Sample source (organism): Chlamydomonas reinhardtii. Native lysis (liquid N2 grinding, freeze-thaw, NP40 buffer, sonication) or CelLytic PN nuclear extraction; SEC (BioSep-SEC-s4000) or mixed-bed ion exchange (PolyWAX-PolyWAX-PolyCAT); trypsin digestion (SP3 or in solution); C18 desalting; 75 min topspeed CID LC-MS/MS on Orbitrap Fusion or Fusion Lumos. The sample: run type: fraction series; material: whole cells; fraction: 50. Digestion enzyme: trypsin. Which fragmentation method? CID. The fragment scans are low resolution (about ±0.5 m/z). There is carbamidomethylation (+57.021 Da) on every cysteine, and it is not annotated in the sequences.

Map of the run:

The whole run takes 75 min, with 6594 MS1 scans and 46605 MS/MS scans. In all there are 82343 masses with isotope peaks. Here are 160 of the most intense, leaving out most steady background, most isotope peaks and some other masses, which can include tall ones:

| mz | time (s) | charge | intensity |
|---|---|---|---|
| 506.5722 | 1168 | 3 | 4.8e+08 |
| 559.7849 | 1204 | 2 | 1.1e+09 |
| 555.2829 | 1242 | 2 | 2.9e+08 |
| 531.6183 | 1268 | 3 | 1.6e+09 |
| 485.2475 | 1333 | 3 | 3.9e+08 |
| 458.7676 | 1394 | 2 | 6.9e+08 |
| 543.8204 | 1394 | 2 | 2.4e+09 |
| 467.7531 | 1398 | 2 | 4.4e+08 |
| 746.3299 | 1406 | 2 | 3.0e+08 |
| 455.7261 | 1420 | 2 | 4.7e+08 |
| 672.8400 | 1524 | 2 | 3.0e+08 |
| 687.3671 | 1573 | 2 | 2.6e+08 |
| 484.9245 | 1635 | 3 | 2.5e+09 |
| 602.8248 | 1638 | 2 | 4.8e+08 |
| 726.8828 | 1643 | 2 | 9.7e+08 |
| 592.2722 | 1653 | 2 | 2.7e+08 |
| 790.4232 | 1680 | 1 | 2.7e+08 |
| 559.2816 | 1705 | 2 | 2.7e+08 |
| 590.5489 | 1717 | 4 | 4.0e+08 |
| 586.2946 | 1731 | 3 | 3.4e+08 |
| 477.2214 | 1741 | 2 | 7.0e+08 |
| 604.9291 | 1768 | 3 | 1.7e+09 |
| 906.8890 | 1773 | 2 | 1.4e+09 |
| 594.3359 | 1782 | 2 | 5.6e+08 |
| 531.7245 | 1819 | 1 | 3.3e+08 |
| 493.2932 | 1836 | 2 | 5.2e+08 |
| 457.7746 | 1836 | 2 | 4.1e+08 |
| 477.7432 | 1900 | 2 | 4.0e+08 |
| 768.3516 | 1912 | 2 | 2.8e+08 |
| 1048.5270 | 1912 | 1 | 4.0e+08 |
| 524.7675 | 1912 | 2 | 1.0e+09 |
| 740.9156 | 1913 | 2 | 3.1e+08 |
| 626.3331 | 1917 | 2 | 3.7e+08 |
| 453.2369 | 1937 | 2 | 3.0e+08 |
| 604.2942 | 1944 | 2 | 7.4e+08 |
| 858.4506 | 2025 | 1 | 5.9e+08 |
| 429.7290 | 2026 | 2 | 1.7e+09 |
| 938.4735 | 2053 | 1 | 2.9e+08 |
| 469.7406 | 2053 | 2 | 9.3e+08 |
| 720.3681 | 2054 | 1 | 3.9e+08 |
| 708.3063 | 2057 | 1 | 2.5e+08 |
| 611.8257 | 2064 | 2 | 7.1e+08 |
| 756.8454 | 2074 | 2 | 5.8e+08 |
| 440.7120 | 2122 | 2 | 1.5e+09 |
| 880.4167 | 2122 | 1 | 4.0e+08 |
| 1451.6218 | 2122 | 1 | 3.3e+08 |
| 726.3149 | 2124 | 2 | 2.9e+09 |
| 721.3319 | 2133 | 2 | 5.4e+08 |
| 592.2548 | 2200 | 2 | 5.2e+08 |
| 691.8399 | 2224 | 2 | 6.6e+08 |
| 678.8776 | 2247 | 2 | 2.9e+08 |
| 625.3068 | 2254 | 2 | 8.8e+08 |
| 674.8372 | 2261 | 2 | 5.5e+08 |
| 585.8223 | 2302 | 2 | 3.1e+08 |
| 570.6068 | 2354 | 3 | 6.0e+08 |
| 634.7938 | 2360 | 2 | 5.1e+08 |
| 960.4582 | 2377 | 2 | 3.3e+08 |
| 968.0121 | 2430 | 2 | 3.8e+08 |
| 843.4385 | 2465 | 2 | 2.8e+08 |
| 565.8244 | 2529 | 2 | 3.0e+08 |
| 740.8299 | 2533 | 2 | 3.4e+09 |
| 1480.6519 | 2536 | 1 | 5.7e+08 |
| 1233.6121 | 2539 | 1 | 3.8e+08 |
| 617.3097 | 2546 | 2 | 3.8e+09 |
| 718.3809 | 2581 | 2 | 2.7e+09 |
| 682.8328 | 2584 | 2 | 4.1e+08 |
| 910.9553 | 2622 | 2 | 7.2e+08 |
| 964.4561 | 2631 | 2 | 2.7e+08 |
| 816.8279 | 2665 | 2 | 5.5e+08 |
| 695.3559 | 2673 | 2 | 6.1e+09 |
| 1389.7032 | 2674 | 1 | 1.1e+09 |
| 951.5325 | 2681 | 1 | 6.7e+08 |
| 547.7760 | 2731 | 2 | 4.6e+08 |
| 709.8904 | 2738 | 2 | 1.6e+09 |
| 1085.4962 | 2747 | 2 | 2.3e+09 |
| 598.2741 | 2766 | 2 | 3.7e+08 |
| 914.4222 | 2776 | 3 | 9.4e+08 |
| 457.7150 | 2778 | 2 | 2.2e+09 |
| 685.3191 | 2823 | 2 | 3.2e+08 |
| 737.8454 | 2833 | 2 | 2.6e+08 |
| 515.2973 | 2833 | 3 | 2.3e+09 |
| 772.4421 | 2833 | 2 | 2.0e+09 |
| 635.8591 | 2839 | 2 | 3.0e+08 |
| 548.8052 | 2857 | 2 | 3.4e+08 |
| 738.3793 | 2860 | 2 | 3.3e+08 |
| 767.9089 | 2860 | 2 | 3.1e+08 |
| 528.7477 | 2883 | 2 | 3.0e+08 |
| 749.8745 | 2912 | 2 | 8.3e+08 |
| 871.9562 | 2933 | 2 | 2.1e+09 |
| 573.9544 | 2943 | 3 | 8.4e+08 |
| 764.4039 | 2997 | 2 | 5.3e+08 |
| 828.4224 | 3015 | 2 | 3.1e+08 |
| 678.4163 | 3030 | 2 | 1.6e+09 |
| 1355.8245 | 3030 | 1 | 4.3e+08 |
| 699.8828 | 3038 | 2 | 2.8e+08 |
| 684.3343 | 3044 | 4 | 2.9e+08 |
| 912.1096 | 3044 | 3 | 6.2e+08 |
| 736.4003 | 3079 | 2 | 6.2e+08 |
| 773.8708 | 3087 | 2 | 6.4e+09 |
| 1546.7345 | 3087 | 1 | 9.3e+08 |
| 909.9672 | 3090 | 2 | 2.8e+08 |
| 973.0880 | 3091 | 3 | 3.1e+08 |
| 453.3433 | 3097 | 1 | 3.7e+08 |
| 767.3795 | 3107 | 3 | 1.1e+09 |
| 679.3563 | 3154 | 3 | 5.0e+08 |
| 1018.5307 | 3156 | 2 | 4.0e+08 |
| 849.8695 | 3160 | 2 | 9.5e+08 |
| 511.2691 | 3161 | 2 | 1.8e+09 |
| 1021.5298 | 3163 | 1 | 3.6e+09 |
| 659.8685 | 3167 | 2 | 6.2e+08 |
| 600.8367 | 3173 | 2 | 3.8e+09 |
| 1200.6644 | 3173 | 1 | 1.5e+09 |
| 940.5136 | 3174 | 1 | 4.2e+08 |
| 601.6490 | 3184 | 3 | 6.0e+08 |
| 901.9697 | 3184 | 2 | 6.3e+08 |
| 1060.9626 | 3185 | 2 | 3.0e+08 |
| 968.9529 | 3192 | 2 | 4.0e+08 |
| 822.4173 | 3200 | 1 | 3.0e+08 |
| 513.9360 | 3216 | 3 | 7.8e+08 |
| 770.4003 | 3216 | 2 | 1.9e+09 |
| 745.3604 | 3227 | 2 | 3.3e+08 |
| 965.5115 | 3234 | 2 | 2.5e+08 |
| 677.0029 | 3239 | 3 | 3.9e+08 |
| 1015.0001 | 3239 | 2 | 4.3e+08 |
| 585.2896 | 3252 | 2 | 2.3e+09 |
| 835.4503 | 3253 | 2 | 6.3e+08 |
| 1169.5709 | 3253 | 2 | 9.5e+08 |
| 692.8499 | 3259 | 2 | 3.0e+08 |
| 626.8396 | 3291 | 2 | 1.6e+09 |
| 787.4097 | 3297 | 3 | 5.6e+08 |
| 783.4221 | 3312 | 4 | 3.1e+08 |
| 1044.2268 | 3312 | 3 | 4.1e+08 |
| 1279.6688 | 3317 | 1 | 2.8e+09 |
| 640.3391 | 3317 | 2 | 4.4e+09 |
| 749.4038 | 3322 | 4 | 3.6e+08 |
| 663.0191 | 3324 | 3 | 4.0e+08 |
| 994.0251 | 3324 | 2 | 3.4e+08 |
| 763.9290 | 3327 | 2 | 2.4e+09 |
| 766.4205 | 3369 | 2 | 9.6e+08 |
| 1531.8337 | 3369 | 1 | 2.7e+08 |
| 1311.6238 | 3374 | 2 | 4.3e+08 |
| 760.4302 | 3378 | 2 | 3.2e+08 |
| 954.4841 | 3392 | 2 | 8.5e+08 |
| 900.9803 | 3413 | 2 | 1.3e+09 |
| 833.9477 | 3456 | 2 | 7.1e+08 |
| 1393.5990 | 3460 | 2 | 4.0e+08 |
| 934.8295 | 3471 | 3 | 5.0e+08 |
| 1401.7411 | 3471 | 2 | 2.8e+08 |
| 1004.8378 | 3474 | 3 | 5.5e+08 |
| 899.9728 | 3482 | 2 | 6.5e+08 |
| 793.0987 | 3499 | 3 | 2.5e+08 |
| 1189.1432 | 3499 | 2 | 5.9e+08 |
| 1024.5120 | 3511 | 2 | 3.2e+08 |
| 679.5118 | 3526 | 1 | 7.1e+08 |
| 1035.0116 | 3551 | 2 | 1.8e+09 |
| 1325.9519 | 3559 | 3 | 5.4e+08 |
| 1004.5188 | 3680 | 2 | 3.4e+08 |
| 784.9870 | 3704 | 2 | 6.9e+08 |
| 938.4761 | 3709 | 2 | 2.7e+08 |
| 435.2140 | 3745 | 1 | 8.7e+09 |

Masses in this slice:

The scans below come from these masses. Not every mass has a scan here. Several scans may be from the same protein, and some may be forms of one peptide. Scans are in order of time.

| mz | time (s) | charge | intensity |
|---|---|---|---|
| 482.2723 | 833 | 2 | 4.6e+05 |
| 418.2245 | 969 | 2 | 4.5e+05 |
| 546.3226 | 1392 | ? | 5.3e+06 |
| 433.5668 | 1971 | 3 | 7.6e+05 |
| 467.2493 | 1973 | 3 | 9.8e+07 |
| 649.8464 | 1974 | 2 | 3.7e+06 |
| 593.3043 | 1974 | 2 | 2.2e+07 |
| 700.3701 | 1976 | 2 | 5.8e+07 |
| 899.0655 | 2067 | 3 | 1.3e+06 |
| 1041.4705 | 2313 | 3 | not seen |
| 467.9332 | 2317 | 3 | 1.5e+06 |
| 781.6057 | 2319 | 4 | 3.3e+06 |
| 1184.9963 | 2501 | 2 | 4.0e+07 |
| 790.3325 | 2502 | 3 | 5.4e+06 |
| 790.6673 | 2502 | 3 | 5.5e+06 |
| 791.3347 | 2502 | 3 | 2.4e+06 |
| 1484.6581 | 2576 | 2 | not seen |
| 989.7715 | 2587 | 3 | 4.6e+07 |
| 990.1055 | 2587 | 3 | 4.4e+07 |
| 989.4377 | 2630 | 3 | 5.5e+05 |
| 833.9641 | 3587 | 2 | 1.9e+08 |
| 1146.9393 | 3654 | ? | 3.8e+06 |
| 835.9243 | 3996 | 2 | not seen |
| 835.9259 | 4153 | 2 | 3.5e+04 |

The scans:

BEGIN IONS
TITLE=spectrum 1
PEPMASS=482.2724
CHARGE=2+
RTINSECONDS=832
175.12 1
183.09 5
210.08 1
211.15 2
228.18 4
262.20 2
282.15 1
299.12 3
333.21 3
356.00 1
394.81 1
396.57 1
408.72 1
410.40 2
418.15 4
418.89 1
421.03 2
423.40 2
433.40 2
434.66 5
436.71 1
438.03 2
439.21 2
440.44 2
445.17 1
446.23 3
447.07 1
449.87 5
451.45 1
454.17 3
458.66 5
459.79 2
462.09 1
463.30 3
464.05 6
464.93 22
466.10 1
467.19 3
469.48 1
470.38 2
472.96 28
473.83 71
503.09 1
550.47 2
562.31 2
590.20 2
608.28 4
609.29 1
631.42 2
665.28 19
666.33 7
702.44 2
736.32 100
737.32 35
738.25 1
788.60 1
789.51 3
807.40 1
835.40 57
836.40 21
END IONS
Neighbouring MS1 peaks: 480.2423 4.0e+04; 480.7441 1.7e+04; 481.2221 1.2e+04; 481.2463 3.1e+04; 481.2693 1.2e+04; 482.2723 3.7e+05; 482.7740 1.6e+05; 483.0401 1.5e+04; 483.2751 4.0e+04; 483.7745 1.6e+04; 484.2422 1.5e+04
Proposed peptide: KVAGQFASR
Probability correct: 99%
Next best: none in contention
Peak labels: 608.28 y5; 665.28 y6; 736.32 y7; 835.40 y8; 418.15 y8++; 228.18 b2; 299.12 b3; 789.51 b8; 590.20 y5-H2O; 211.15 b2-NH3; 467.19 b5-NH3; 472.96 precursor-H2O++; 609.29 y5 M+1; 666.33 y6 M+1; 737.32 y7 M+1; 836.40 y8 M+1

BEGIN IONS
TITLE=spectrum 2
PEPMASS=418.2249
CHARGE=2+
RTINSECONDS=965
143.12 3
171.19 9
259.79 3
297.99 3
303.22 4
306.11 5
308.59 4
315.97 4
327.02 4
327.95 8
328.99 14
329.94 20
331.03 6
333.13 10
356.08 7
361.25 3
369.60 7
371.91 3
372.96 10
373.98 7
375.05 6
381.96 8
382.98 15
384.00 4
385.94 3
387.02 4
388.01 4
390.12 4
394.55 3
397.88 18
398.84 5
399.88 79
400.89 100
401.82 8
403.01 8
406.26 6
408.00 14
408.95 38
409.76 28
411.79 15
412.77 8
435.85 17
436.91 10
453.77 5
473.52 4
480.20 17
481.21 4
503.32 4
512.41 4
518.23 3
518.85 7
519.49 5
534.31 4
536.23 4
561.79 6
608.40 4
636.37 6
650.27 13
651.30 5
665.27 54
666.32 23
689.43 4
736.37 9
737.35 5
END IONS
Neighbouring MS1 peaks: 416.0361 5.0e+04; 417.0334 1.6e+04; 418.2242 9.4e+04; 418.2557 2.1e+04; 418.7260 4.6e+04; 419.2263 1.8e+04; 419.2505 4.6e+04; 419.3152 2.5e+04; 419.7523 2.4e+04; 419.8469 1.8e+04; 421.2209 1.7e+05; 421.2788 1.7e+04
Compared with scan 1, this peptide measures about 128.10 Da lighter. Shared peaks include that scan's y6 and y7. Shifted by that mass: scan 1's b3 to 171.19 (b2 here), y5 to 480.20 (y4 here).
Proposed peptide: VAGQFASR
Probability correct: 99%
Next best: none in contention
Peak labels: 333.13 y3; 480.20 y4; 665.27 y6; 736.37 y7; 171.19 b2; 356.08 b4; 503.32 b5; 143.12 a2; 408.95 precursor-H2O++; 481.21 y4 M+1; 666.32 y6 M+1; 737.35 y7 M+1

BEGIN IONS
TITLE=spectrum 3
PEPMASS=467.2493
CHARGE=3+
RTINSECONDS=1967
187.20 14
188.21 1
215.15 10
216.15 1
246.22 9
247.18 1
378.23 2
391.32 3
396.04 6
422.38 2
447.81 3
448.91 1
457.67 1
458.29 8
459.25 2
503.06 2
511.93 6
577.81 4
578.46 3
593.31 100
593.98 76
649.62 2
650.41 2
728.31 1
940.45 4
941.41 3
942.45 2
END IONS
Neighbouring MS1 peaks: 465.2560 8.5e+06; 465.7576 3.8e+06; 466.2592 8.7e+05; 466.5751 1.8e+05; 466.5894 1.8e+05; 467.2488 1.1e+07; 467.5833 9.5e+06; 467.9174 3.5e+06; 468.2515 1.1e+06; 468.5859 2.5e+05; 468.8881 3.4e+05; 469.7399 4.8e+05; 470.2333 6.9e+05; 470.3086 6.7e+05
Proposed peptide: TLYQLSHVPDAR
Probability correct: 99%
Next best: none in contention
Peak labels: 246.22 y2; 458.29 y4; 391.32 y7++; 447.81 y8++; 593.31 y10++; 396.04 y10+++; 215.15 b2; 378.23 b3; 577.81 b10++; 187.20 a2; 459.25 y4 M+1

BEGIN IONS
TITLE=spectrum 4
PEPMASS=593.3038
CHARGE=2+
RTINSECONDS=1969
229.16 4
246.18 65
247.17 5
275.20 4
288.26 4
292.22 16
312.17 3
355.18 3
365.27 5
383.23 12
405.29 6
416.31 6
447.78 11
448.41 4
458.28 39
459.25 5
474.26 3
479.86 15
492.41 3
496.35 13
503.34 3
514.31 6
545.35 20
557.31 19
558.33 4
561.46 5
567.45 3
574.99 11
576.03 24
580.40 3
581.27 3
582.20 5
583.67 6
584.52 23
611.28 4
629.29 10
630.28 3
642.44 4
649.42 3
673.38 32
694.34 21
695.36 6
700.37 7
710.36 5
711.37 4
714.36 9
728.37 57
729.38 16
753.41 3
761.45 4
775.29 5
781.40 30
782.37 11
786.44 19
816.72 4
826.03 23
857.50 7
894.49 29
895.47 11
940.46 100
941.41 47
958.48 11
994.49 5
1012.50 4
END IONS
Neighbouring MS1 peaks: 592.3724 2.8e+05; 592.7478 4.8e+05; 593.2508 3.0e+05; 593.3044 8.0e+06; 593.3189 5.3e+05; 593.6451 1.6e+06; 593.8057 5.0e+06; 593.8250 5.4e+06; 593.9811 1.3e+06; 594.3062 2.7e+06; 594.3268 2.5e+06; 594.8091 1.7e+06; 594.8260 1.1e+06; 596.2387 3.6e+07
Relative to scan 3, the neutral mass is about 214.13 Da lighter. The two peak together, so the shorter may have broken off the longer in the ion source. The peaks in common include scan 3's y2, y4 and y8++.
Proposed peptide: YQLSHVPDAR
Probability correct: 99%
Next best: none in contention
Peak labels: 246.18 y2; 458.28 y4; 557.31 y5; 694.34 y6; 781.40 y7; 894.49 y8; 447.78 y8++; 292.22 b2; 405.29 b3; 629.29 b5; 728.37 b6; 940.46 b8; 229.16 y2-NH3; 275.20 b2-NH3; 474.26 b4-H2O; 611.28 b5-H2O; 710.36 b6-H2O; 994.49 b9-NH3; 700.37 a6; 584.52 precursor-H2O++; 459.25 y4 M+1; 558.33 y5 M+1; 630.28 b5 M+1; 695.36 y6 M+1; 729.38 b6 M+1; 782.37 y7 M+1; 895.47 y8 M+1; 941.41 b8 M+1

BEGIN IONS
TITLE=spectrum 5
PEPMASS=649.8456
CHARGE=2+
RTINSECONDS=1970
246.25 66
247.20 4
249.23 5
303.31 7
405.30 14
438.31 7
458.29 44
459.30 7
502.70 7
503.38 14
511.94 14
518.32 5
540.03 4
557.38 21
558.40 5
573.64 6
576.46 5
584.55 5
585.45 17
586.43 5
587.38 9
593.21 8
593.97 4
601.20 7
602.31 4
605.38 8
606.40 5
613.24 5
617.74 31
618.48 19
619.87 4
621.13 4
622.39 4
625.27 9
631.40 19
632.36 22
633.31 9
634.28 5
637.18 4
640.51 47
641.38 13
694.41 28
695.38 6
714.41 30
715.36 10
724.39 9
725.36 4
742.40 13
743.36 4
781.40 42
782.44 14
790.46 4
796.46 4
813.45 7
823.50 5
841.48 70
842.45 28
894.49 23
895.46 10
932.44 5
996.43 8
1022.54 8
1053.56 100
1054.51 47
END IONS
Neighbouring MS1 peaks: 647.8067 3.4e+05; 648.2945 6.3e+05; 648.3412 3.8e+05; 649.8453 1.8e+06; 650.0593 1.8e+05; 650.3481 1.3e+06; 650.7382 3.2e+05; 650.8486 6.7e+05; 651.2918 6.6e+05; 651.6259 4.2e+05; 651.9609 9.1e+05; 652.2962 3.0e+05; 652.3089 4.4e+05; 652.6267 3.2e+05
Against scan 4, this peptide measures about 113.08 Da heavier. The two peak together, so the shorter may have broken off the longer in the ion source. Recurring here: scan 4's y2, y4, y5, y6, y7 and y8. Moved by the same mass: that scan's b2 to 405.30 (b3 here), b3 to 518.32 (b4 here), b5 to 742.40 (b6 here), b6 to 841.48 (b7 here), b8 to 1053.56 (b9 here).
Proposed peptide: LYQLSHVPDAR
Probability correct: 99%
Next best: none in contention
Peak labels: 246.25 y2; 458.29 y4; 557.38 y5; 694.41 y6; 781.40 y7; 894.49 y8; 1022.54 y9; 511.94 y9++; 405.30 b3; 518.32 b4; 605.38 b5; 742.40 b6; 841.48 b7; 1053.56 b9; 587.38 b5-H2O; 724.39 b6-H2O; 823.50 b7-H2O; 249.23 a2; 714.41 a6; 813.45 a7; 640.51 precursor-H2O++; 459.30 y4 M+1; 558.40 y5 M+1; 695.38 y6 M+1; 743.36 b6 M+1; 782.44 y7 M+1; 842.45 b7 M+1; 895.46 y8 M+1; 1054.51 b9 M+1

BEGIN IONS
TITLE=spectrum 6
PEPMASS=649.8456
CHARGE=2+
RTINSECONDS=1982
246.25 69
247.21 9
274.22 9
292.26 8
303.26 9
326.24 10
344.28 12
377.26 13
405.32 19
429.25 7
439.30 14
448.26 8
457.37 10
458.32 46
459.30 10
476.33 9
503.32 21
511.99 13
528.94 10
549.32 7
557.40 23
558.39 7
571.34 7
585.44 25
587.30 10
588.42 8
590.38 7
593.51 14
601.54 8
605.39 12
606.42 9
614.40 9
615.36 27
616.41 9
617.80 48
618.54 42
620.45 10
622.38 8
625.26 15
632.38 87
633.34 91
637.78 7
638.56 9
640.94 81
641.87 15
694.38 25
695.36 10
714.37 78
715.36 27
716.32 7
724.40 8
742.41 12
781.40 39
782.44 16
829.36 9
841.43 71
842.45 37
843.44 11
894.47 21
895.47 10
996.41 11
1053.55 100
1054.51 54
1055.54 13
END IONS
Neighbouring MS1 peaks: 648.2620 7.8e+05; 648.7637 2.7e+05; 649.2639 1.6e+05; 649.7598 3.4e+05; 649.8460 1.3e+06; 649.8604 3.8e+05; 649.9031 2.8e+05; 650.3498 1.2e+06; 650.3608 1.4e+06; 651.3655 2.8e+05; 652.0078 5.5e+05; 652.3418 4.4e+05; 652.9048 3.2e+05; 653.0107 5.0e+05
Same precursor as scan 5 and at about the same time. The peaks in common include that scan's b9, y2, y4, y5, y6, y7, y8 and y9++.
Proposed peptide: LYQLSHVPDAR
Probability correct: 99%
Next best: none in contention
Peak labels: 246.25 y2; 458.32 y4; 557.40 y5; 694.38 y6; 781.40 y7; 894.47 y8; 511.99 y9++; 593.51 y10++; 405.32 b3; 605.39 b5; 742.41 b6; 841.43 b7; 1053.55 b9; 587.30 b5-H2O; 724.40 b6-H2O; 377.26 a3; 640.94 precursor-H2O++; 459.30 y4 M+1; 558.39 y5 M+1; 695.36 y6 M+1; 782.44 y7 M+1; 842.45 b7 M+1; 895.47 y8 M+1; 1054.51 b9 M+1

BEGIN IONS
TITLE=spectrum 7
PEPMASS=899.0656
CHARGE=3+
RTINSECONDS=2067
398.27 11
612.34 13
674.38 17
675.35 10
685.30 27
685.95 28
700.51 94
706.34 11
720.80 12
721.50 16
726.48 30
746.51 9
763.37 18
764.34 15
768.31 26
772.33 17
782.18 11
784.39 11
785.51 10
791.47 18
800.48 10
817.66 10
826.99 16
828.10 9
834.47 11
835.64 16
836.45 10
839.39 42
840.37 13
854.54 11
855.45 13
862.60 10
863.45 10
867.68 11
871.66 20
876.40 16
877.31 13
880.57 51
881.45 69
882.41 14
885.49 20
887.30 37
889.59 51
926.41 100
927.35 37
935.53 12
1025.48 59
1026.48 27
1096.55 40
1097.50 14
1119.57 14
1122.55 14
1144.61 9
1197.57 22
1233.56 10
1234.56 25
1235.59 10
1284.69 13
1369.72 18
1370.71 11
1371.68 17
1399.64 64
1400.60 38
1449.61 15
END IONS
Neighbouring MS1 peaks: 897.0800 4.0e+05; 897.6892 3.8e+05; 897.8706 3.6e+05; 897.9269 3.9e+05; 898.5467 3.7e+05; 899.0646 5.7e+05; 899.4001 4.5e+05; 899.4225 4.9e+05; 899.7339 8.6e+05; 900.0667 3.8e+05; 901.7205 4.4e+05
Proposed peptide: PTKDVACYCTQSSTAVSACNEFAK
Probability correct: 90%
Next best: none in contention
Peak labels: 768.31 y6; 839.39 y7; 926.41 y8; 1025.48 y9; 1096.55 y10; 1197.57 y11; 1284.69 y12; 1371.68 y13; 612.34 b6; 772.33 b7; 935.53 b8; 706.34 b12++; 800.48 b14++; 885.49 b16++; 791.47 b14-H2O++; 876.40 b16-H2O++; 840.37 y7 M+1; 927.35 y8 M+1; 1026.48 y9 M+1; 1097.50 y10 M+1

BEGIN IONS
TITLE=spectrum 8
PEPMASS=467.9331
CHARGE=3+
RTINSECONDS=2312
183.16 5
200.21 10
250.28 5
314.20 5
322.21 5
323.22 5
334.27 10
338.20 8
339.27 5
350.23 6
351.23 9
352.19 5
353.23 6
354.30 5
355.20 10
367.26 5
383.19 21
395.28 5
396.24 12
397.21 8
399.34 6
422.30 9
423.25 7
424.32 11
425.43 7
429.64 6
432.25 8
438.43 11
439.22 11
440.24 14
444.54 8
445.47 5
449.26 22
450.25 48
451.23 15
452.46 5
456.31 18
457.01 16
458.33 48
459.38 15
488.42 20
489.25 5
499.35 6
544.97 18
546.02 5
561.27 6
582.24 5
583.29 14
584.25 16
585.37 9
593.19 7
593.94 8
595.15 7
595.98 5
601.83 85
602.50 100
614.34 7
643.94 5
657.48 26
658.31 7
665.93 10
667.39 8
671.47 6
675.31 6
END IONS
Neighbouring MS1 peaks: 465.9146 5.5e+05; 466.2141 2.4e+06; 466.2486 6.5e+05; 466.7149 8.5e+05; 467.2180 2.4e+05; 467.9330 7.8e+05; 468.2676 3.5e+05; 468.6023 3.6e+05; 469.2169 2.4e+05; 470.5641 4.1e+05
Proposed peptide: AQNITFLDVRPK
Probability correct: 99%
Next best: none in contention
Peak labels: 499.35 y4; 614.34 y5; 488.42 y8++; 544.97 y9++; 601.83 y10++; 665.93 y11++; 200.21 b2; 314.20 b3; 675.31 b6; 383.19 y3-NH3

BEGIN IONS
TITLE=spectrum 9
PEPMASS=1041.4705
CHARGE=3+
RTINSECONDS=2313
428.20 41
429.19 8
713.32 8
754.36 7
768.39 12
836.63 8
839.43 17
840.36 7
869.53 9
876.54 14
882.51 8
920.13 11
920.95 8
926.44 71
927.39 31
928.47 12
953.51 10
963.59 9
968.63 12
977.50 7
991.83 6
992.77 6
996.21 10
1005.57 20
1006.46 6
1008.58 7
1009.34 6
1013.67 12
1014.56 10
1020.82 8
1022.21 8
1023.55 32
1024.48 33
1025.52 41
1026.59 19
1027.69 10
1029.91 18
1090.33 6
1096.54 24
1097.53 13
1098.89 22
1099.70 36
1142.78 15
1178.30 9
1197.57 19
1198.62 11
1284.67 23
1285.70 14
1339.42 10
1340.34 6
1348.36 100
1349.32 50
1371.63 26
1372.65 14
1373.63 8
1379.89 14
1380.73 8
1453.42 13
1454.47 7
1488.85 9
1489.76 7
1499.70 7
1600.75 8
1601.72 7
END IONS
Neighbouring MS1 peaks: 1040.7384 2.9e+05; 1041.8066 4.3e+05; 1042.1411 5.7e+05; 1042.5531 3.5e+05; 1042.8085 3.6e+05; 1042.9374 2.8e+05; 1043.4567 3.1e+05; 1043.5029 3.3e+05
Compared with scan 7, this peptide measures about 427.21 Da heavier. Shared peaks include scan 7's y6, y7, y8, y9, y10, y11, y12 and y13. Shifted by that mass, divided by the ion's charge: that scan's b12++ to 920.13 (b16++ here), b16++ to 1098.89 (b20++ here).
Proposed peptide: RGVDPTKDVACYCTQSSTAVSACNEFAK
Probability correct: 99%
Next best: none in contention
Peak labels: 768.39 y6; 839.43 y7; 926.44 y8; 1025.52 y9; 1096.54 y10; 1197.57 y11; 1284.67 y12; 1371.63 y13; 1499.70 y14; 1600.75 y15; 1348.36 y24++; 428.20 b4; 754.36 b7; 869.53 b8; 968.63 b9; 876.54 b15++; 920.13 b16++; 963.59 b17++; 1098.89 b20++; 1142.78 b21++; 1178.30 b22++; 1379.89 b25++; 1453.42 b26++; 1488.85 b27++; 992.77 b27+++; 1008.58 y9-NH3; 953.51 y17-H2O++; 429.19 b4 M+1; 840.36 y7 M+1; 927.39 y8 M+1; 1026.59 y9 M+1; 1097.53 y10 M+1; 1198.62 y11 M+1; 1285.70 y12 M+1; 1372.65 y13 M+1; 1601.72 y15 M+1

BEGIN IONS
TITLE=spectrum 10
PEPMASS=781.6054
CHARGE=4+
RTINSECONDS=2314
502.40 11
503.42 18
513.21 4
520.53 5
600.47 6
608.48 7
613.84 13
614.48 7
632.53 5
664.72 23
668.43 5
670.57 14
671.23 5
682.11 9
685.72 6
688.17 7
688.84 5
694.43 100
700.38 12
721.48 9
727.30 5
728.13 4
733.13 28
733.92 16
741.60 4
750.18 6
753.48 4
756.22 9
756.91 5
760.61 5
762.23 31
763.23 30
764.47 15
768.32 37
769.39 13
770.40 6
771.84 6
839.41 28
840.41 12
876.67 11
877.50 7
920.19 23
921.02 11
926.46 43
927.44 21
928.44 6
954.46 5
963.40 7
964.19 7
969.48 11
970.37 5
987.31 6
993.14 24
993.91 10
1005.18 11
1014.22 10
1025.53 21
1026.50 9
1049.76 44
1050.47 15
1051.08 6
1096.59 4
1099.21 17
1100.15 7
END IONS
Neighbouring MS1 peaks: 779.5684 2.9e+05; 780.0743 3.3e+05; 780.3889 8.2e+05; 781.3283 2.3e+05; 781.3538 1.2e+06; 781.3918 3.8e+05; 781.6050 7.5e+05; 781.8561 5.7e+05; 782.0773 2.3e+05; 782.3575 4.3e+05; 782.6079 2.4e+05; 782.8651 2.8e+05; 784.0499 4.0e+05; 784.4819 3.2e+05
Proposed peptide: RGVDPTKDVACYCTQSSTAVSACNEFAK isolated at M+1
Probability correct: 99%
Next best: none in contention
Peak labels: 768.32 y6; 839.41 y7; 926.46 y8; 1025.53 y9; 1096.59 y10; 682.11 b12++; 876.67 b15++; 613.84 b16+++; 1014.22 b18++; 1049.76 b19++; 1099.21 b20++; 993.14 b27+++; 1005.18 b18-H2O++; 762.23 b21+++ or b13++; 920.19 b16++ or b25+++; 769.39 y6 M+1; 840.41 y7 M+1; 927.44 y8 M+1; 1026.50 y9 M+1

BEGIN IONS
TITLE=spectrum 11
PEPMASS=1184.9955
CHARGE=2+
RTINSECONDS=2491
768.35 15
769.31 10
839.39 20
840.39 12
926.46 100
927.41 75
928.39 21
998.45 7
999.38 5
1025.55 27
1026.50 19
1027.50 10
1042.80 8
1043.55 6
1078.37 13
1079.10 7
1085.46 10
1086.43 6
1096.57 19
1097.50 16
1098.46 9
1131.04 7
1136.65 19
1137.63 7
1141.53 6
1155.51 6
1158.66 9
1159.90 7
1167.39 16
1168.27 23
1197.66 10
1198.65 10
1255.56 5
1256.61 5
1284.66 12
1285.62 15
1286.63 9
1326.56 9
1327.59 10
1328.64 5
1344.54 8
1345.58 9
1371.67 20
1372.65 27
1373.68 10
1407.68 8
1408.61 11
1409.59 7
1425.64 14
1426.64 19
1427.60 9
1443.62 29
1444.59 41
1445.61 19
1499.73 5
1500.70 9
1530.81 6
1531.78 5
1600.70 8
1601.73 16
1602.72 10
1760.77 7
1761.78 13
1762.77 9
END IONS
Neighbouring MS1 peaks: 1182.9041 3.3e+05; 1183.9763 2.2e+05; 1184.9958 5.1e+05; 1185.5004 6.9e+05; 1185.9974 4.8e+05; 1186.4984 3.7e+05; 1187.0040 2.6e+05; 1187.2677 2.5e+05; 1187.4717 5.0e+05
Against scan 7, this peptide measures about 326.20 Da lighter. Recurring here: scan 7's y6, y7, y8, y9, y10, y11, y12 and y13.
Proposed peptide: DVACYCTQSSTAVSACNEFAK
Probability correct: 99%
Next best: none in contention
Peak labels: 768.35 y6; 839.39 y7; 926.46 y8; 1025.55 y9; 1096.57 y10; 1197.66 y11; 1284.66 y12; 1371.67 y13; 1499.73 y14; 1600.70 y15; 1760.77 y16; 769.31 b6; 998.45 b8; 1085.46 b9; 1344.54 b12; 1443.62 b13; 1530.81 b14; 1601.73 b15; 1761.78 b16; 1155.51 b10-NH3; 1255.56 b11-H2O; 1256.61 b11-NH3; 1326.56 b12-H2O; 1327.59 b12-NH3; 1425.64 b13-H2O; 1426.64 b13-NH3; 840.39 y7 M+1; 927.41 y8 M+1; 999.38 b8 M+1; 1026.50 y9 M+1; 1086.43 b9 M+1; 1097.50 y10 M+1; 1328.64 b12-NH3 M+1; 1345.58 b12 M+1; 1427.60 b13-NH3 M+1; 1531.78 b14 M+1; 1602.72 b15 M+1; 1762.77 b16 M+1

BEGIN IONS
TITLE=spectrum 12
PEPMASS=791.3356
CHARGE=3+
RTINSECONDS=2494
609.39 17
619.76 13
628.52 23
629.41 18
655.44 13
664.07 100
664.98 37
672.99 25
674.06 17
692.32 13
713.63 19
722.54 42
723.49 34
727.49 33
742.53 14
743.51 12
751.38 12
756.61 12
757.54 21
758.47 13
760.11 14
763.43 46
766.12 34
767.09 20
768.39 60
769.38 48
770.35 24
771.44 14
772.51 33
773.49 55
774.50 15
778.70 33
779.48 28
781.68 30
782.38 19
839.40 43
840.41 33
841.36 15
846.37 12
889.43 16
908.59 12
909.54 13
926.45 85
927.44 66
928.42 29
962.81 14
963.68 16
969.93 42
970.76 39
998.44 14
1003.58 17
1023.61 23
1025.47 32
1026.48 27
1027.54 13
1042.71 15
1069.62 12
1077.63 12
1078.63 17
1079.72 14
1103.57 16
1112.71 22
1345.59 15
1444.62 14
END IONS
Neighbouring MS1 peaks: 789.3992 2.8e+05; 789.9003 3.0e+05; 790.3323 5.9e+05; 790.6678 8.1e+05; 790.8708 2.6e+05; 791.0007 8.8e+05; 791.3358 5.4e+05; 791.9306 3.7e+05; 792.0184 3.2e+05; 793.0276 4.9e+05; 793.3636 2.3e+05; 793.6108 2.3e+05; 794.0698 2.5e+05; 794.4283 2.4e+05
Proposed peptide: DVACYCTQSSTAVSACNEFAK isolated at M+3
Probability correct: 90%
Next best: DVACYCTQ[+0.9840]SSTAVSACNEFAK isolated at M+2 5%
Peak labels under the best match: 768.39 y6; 839.40 y7; 926.45 y8; 1025.47 y9; 1042.71 y18++; 609.39 b5; 998.44 b8; 672.99 b12++; 722.54 b13++; 766.12 b14++; 628.52 b11-H2O++; 664.07 b12-H2O++; 751.38 y6-NH3 or b6-H2O; 1026.48 y9 M+1

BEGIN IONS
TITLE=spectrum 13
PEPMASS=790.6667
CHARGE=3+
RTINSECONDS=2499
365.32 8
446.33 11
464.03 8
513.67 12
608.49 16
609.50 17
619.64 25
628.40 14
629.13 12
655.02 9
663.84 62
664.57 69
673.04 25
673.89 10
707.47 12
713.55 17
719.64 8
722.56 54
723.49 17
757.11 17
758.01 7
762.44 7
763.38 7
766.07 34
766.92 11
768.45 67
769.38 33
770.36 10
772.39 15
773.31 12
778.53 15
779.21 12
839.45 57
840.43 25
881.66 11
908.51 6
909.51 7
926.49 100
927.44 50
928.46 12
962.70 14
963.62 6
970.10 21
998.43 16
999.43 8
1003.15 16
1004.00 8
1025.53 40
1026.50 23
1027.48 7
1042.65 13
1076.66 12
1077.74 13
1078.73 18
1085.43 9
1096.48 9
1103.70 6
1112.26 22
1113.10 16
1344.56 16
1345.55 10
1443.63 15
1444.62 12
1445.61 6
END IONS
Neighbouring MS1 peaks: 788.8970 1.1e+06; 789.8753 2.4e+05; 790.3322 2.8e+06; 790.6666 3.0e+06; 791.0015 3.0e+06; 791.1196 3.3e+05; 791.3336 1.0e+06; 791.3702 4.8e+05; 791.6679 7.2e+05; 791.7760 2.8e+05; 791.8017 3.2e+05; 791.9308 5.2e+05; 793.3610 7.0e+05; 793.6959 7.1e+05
Proposed peptide: DVACYCTQSSTAVSACNEFAK isolated at M+1
Probability correct: 99%
Next best: none in contention
Peak labels: 365.32 y3; 608.49 y5; 768.45 y6; 839.45 y7; 926.49 y8; 464.03 y8++; 1025.53 y9; 1096.48 y10; 962.70 y17++; 1042.65 y18++; 446.33 b4; 998.43 b8; 1085.43 b9; 1344.56 b12; 673.04 b12++; 1443.63 b13; 722.56 b13++; 766.07 b14++; 881.66 b16++; 1003.15 b18++; 1076.66 b19++; 1112.26 b20++; 908.51 y8-H2O; 909.51 y8-NH3; 628.40 b11-H2O++; 663.84 b12-H2O++; 713.55 b13-H2O++; 757.11 b14-H2O++; 840.43 y7 M+1; 927.44 y8 M+1; 999.43 b8 M+1; 1026.50 y9 M+1; 1345.55 b12 M+1; 1444.62 b13 M+1

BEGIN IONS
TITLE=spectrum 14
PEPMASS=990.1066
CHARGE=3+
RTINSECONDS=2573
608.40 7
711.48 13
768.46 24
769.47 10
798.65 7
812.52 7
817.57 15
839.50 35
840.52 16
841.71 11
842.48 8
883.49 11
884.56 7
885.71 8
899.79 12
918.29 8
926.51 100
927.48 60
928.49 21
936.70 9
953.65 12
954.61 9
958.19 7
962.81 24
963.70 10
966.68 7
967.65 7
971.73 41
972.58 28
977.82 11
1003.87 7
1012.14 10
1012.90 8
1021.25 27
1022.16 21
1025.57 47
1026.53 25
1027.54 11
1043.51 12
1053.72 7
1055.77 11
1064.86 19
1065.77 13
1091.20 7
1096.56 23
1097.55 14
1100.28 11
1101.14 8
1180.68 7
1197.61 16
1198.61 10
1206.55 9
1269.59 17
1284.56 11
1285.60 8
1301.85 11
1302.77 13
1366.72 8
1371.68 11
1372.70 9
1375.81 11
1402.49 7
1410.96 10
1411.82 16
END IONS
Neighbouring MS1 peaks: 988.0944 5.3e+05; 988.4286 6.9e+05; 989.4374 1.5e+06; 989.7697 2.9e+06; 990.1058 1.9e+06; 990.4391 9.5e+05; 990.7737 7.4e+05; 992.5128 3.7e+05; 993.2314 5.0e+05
Proposed peptide: GVDPTKDVACYCTQSSTAVSACNEFAK isolated at M+2
Probability correct: 85%
Next best: GVDPTKDVACYCTQ[+0.9840]SSTAVSACNEFAK isolated at M+1 10%
Peak labels under the best match: 608.40 y5; 768.46 y6; 839.50 y7; 926.51 y8; 1025.57 y9; 1096.56 y10; 1197.61 y11; 1284.56 y12; 1371.68 y13; 812.52 b8; 883.49 b9; 1043.51 b10; 1206.55 b11; 1366.72 b12; 798.65 b14++; 885.71 b16++; 971.73 b18++; 1021.25 b19++; 1064.86 b20++; 1100.28 b21++; 1301.85 b24++; 1410.96 b26++; 953.65 y17-H2O++; 1012.14 b19-H2O++; 1091.20 b21-H2O++; 769.47 y6 M+1; 840.52 y7 M+1; 884.56 b9 M+1; 927.48 y8 M+1; 1097.55 y10 M+1; 1198.61 y11 M+1; 1285.60 y12 M+1; 1372.70 y13 M+1

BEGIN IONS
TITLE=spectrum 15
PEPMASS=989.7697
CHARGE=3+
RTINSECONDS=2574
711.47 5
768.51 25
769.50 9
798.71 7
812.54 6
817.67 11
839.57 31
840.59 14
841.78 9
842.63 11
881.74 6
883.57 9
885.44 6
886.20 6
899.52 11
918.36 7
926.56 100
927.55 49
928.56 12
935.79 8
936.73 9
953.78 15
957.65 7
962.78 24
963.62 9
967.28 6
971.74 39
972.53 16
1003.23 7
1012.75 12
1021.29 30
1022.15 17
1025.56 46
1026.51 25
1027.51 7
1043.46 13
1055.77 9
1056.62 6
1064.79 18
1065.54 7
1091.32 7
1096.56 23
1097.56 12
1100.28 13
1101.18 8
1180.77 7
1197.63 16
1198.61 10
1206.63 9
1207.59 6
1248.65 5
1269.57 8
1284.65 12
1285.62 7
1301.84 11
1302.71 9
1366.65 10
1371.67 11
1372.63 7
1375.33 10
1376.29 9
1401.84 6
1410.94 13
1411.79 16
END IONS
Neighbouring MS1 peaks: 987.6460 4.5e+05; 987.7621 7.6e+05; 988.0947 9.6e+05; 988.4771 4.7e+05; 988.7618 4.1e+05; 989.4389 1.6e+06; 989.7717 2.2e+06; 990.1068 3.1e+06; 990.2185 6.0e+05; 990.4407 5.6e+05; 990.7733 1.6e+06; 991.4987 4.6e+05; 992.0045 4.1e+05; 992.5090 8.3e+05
Proposed peptide: GVDPTKDVACYCTQSSTAVSACNEFAK isolated at M+1
Probability correct: 85%
Next best: none in contention
Peak labels: 768.51 y6; 839.57 y7; 926.56 y8; 1025.56 y9; 1096.56 y10; 1197.63 y11; 1284.65 y12; 1371.67 y13; 812.54 b8; 883.57 b9; 1043.46 b10; 1206.63 b11; 1366.65 b12; 798.71 b14++; 885.44 b16++; 971.74 b18++; 1021.29 b19++; 1064.79 b20++; 1100.28 b21++; 1301.84 b24++; 1375.33 b25++; 1410.94 b26++; 1055.77 b20-H2O++; 962.78 y17++ or b18-H2O++; 769.50 y6 M+1; 840.59 y7 M+1; 927.55 y8 M+1; 1026.51 y9 M+1; 1097.56 y10 M+1; 1198.61 y11 M+1; 1207.59 b11 M+1; 1285.62 y12 M+1; 1372.63 y13 M+1

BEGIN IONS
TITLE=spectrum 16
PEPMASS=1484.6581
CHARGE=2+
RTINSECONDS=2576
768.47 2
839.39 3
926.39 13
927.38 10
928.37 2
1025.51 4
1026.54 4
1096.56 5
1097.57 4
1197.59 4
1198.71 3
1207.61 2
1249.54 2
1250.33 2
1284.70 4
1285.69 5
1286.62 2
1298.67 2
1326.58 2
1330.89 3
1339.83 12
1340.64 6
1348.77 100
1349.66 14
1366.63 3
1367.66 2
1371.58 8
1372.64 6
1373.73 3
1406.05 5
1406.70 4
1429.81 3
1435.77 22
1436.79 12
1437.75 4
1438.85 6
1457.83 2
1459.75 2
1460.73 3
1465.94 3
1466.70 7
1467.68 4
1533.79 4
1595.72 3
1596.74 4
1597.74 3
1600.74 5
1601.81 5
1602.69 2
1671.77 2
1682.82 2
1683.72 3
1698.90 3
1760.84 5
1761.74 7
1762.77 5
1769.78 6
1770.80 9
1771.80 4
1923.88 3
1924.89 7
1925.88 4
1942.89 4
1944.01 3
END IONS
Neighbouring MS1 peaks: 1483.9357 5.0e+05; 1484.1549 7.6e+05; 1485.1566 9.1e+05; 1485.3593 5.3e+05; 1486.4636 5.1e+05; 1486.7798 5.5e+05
Proposed peptide: GVDPTKDVACYCTQ[+0.9840]SSTAVSACNEFAK isolated at M+1
Probability correct: 75%
Next best: GVDPTKDVACYCTQSSTAVSACNEFAK isolated at M+2 10%
Peak labels under the best match: 768.47 y6; 839.39 y7; 926.39 y8; 1096.56 y10; 1197.59 y11; 1284.70 y12; 1371.58 y13; 1601.81 y15; 1761.74 y16; 1249.54 y22++; 1348.77 y24++; 1366.63 b12; 1467.68 b13; 1596.74 b14; 1683.72 b15; 1770.80 b16; 1942.89 b18; 1339.83 y24-H2O++; 1097.57 y10 M+1; 1367.66 b12 M+1; 1372.64 y13 M+1; 1597.74 b14 M+1; 1602.69 y15 M+1; 1762.77 y16 M+1; 1771.80 b16 M+1; 1944.01 b18 M+1

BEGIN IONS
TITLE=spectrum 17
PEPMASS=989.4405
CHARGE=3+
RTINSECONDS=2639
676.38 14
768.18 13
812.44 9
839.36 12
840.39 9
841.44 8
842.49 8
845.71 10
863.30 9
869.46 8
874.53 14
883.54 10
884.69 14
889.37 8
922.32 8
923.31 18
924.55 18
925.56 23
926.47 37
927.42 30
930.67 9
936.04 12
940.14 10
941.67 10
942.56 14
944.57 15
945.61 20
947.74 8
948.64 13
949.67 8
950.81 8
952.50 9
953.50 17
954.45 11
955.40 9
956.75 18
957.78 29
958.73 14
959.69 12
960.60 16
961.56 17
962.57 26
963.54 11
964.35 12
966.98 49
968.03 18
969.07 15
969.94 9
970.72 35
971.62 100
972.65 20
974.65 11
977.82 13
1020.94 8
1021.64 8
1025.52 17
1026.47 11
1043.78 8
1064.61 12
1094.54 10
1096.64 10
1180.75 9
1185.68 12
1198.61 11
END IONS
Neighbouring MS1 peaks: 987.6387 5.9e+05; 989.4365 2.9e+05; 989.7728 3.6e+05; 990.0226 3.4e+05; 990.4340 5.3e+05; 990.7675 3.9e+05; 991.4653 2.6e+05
Against scan 9, this peptide measures about 156.09 Da lighter. The peaks in common include scan 9's y7, y8, y9 and y10. Shifted by that mass, divided by the ion's charge: scan 9's b9 to 812.44 (b8 here), b20++ to 1020.94 (b19++ here), b21++ to 1064.61 (b20++ here).
Proposed peptide: GVDPTKDVACYCTQSSTAVSACNEFAK
Probability correct: 90%
Next best: none in contention
Peak labels: 839.36 y7; 926.47 y8; 1025.52 y9; 1096.64 y10; 970.72 y26+++; 812.44 b8; 883.54 b9; 1043.78 b10; 936.04 b17++; 971.62 b18++; 1020.94 b19++; 1064.61 b20++; 962.57 y17++ or b18-H2O++; 1026.47 y9 M+1

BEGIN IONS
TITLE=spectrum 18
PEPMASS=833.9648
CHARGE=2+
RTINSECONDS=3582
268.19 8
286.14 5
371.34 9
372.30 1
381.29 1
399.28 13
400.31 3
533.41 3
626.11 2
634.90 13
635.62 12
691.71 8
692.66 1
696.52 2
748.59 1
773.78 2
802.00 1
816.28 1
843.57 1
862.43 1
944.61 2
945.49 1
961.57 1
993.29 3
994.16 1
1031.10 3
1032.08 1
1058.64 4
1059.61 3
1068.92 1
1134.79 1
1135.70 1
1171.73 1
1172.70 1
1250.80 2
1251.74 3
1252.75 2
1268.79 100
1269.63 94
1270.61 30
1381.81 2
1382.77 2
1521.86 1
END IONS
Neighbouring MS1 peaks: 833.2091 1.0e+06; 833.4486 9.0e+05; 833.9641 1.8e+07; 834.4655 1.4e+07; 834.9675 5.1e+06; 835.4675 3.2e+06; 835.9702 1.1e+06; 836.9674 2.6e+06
Proposed peptide: ATLIPLNTFYSLWK
Probability correct: 99%
Next best: none in contention
Peak labels: 533.41 y4; 696.52 y5; 843.57 y6; 1058.64 y8; 1268.79 y10; 634.90 y10++; 1381.81 y11; 691.71 y11++; 286.14 b3; 399.28 b4; 1250.80 y10-H2O; 1251.74 y10-NH3; 268.19 b3-H2O; 371.34 a4; 400.31 b4 M+1; 1059.61 y8 M+1; 1252.75 y10-NH3 M+1; 1269.63 y10 M+1; 1382.77 y11 M+1

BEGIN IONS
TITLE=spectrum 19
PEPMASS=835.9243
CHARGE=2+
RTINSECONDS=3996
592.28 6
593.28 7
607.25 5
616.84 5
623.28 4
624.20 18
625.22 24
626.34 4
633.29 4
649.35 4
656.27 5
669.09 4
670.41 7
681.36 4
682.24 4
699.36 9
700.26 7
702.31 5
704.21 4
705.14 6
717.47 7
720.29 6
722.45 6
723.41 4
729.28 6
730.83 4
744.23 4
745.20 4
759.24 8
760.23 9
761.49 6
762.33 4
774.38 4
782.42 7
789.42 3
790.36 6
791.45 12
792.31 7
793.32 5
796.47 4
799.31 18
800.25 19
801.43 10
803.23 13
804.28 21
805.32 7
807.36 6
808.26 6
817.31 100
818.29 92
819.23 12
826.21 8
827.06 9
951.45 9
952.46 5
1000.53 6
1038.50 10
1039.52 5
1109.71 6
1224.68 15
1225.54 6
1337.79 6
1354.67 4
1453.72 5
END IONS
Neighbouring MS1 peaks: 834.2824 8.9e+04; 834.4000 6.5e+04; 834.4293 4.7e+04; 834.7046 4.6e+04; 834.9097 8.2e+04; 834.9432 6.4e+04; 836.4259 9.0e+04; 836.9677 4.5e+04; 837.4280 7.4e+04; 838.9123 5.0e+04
Proposed peptide: VYALDASFSDWVVAK
Probability correct: 99%
Next best: none in contention
Peak labels: 717.47 y6; 804.28 y7; 951.45 y8; 1038.50 y9; 1224.68 y11; 1337.79 y12; 633.29 b6; 720.29 b7; 1354.67 b12; 1453.72 b13; 699.36 y6-H2O; 702.31 b7-H2O; 827.06 precursor-H2O++; 805.32 y7 M+1; 952.46 y8 M+1; 1039.52 y9 M+1; 1225.54 y11 M+1

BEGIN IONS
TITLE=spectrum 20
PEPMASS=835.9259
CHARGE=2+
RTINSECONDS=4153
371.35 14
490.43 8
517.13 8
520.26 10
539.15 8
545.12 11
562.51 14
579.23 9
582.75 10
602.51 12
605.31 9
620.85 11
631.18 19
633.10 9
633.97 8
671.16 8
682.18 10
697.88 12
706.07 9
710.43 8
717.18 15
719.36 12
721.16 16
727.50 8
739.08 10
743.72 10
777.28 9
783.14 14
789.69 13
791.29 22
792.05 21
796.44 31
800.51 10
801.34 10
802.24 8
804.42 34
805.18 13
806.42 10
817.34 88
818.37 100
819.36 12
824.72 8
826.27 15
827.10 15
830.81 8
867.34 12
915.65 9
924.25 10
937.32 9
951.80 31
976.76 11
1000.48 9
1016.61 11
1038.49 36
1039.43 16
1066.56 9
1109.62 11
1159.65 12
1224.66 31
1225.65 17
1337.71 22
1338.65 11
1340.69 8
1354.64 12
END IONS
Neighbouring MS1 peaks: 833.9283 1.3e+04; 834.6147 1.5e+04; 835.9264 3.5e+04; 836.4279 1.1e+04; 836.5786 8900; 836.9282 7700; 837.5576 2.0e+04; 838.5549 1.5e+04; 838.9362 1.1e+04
The same precursor as scan 19, but 3 min later. Shared peaks include that scan's b12, y6, y7, y8, y9, y11 and y12.
Proposed peptide: VYALDASFSDWVVAK
Probability correct: 99%
Next best: none in contention
Peak labels: 602.51 y5; 717.18 y6; 804.42 y7; 951.80 y8; 1038.49 y9; 1109.62 y10; 1224.66 y11; 1337.71 y12; 562.51 b5; 867.34 b8; 1354.64 b12; 605.31 a6; 827.10 precursor-H2O++; 1039.43 y9 M+1; 1225.65 y11 M+1; 1338.65 y12 M+1

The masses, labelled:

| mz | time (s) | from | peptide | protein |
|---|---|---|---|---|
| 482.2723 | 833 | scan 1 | KVAGQFASR | Rhodanese domain-containing protein (A0A2K3E6L6) |
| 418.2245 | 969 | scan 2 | VAGQFASR | Rhodanese domain-containing protein (A0A2K3E6L6) |
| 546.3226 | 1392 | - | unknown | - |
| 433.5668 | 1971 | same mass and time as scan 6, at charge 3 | LYQLSHVPDAR | Rhodanese domain-containing protein (A0A2K3E6L6) |
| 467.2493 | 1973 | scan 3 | TLYQLSHVPDAR | Rhodanese domain-containing protein (A0A2K3E6L6) |
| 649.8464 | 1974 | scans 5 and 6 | LYQLSHVPDAR | Rhodanese domain-containing protein (A0A2K3E6L6) |
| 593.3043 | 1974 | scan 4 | YQLSHVPDAR | Rhodanese domain-containing protein (A0A2K3E6L6) |
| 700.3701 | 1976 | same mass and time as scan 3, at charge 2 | TLYQLSHVPDAR | Rhodanese domain-containing protein (A0A2K3E6L6) |
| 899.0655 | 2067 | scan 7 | PTKDVACYCTQSSTAVSACNEFAK | Rhodanese domain-containing protein (A0A2K3E6L6) |
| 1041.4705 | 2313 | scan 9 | RGVDPTKDVACYCTQSSTAVSACNEFAK | Rhodanese domain-containing protein (A0A2K3E6L6) |
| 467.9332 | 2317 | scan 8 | AQNITFLDVRPK | Rhodanese domain-containing protein (A0A2K3E6L6) |
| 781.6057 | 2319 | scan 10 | RGVDPTKDVACYCTQSSTAVSACNEFAK isolated at M+1 | Rhodanese domain-containing protein (A0A2K3E6L6) |
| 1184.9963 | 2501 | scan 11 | DVACYCTQSSTAVSACNEFAK | Rhodanese domain-containing protein (A0A2K3E6L6) |
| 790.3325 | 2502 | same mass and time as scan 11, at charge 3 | DVACYCTQSSTAVSACNEFAK | Rhodanese domain-containing protein (A0A2K3E6L6) |
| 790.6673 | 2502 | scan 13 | DVACYCTQSSTAVSACNEFAK isolated at M+1 | Rhodanese domain-containing protein (A0A2K3E6L6) |
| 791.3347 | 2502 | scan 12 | DVACYCTQSSTAVSACNEFAK isolated at M+3 | Rhodanese domain-containing protein (A0A2K3E6L6) |
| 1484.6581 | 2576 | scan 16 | GVDPTKDVACYCTQ[+0.9840]SSTAVSACNEFAK isolated at M+1 (uncertain) | Rhodanese domain-containing protein (A0A2K3E6L6) |
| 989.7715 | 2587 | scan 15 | GVDPTKDVACYCTQSSTAVSACNEFAK isolated at M+1 | Rhodanese domain-containing protein (A0A2K3E6L6) |
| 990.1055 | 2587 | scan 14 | GVDPTKDVACYCTQSSTAVSACNEFAK isolated at M+2 | Rhodanese domain-containing protein (A0A2K3E6L6) |
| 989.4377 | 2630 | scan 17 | GVDPTKDVACYCTQSSTAVSACNEFAK | Rhodanese domain-containing protein (A0A2K3E6L6) |
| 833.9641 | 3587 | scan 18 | ATLIPLNTFYSLWK | Rhodanese domain-containing protein (A0A2K3E6L6) |
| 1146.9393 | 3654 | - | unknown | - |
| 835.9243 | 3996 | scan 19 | VYALDASFSDWVVAK | Rhodanese domain-containing protein (A0A2K3E6L6) |
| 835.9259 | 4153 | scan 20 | VYALDASFSDWVVAK | Rhodanese domain-containing protein (A0A2K3E6L6) |

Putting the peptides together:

- Scans 1, 2, 3, 4, 5, 6, 7, 8, 9, 10, 11, 12, 13, 14, 15, 16, 17, 18, 19 and 20: 12 peptides of Rhodanese domain-containing protein (CHLRE_01g028950v5, A0A2K3E6L6). These scans cover residues 28-41, 51-74, 83-91, 93-120 and 129-143 of its 154 residues.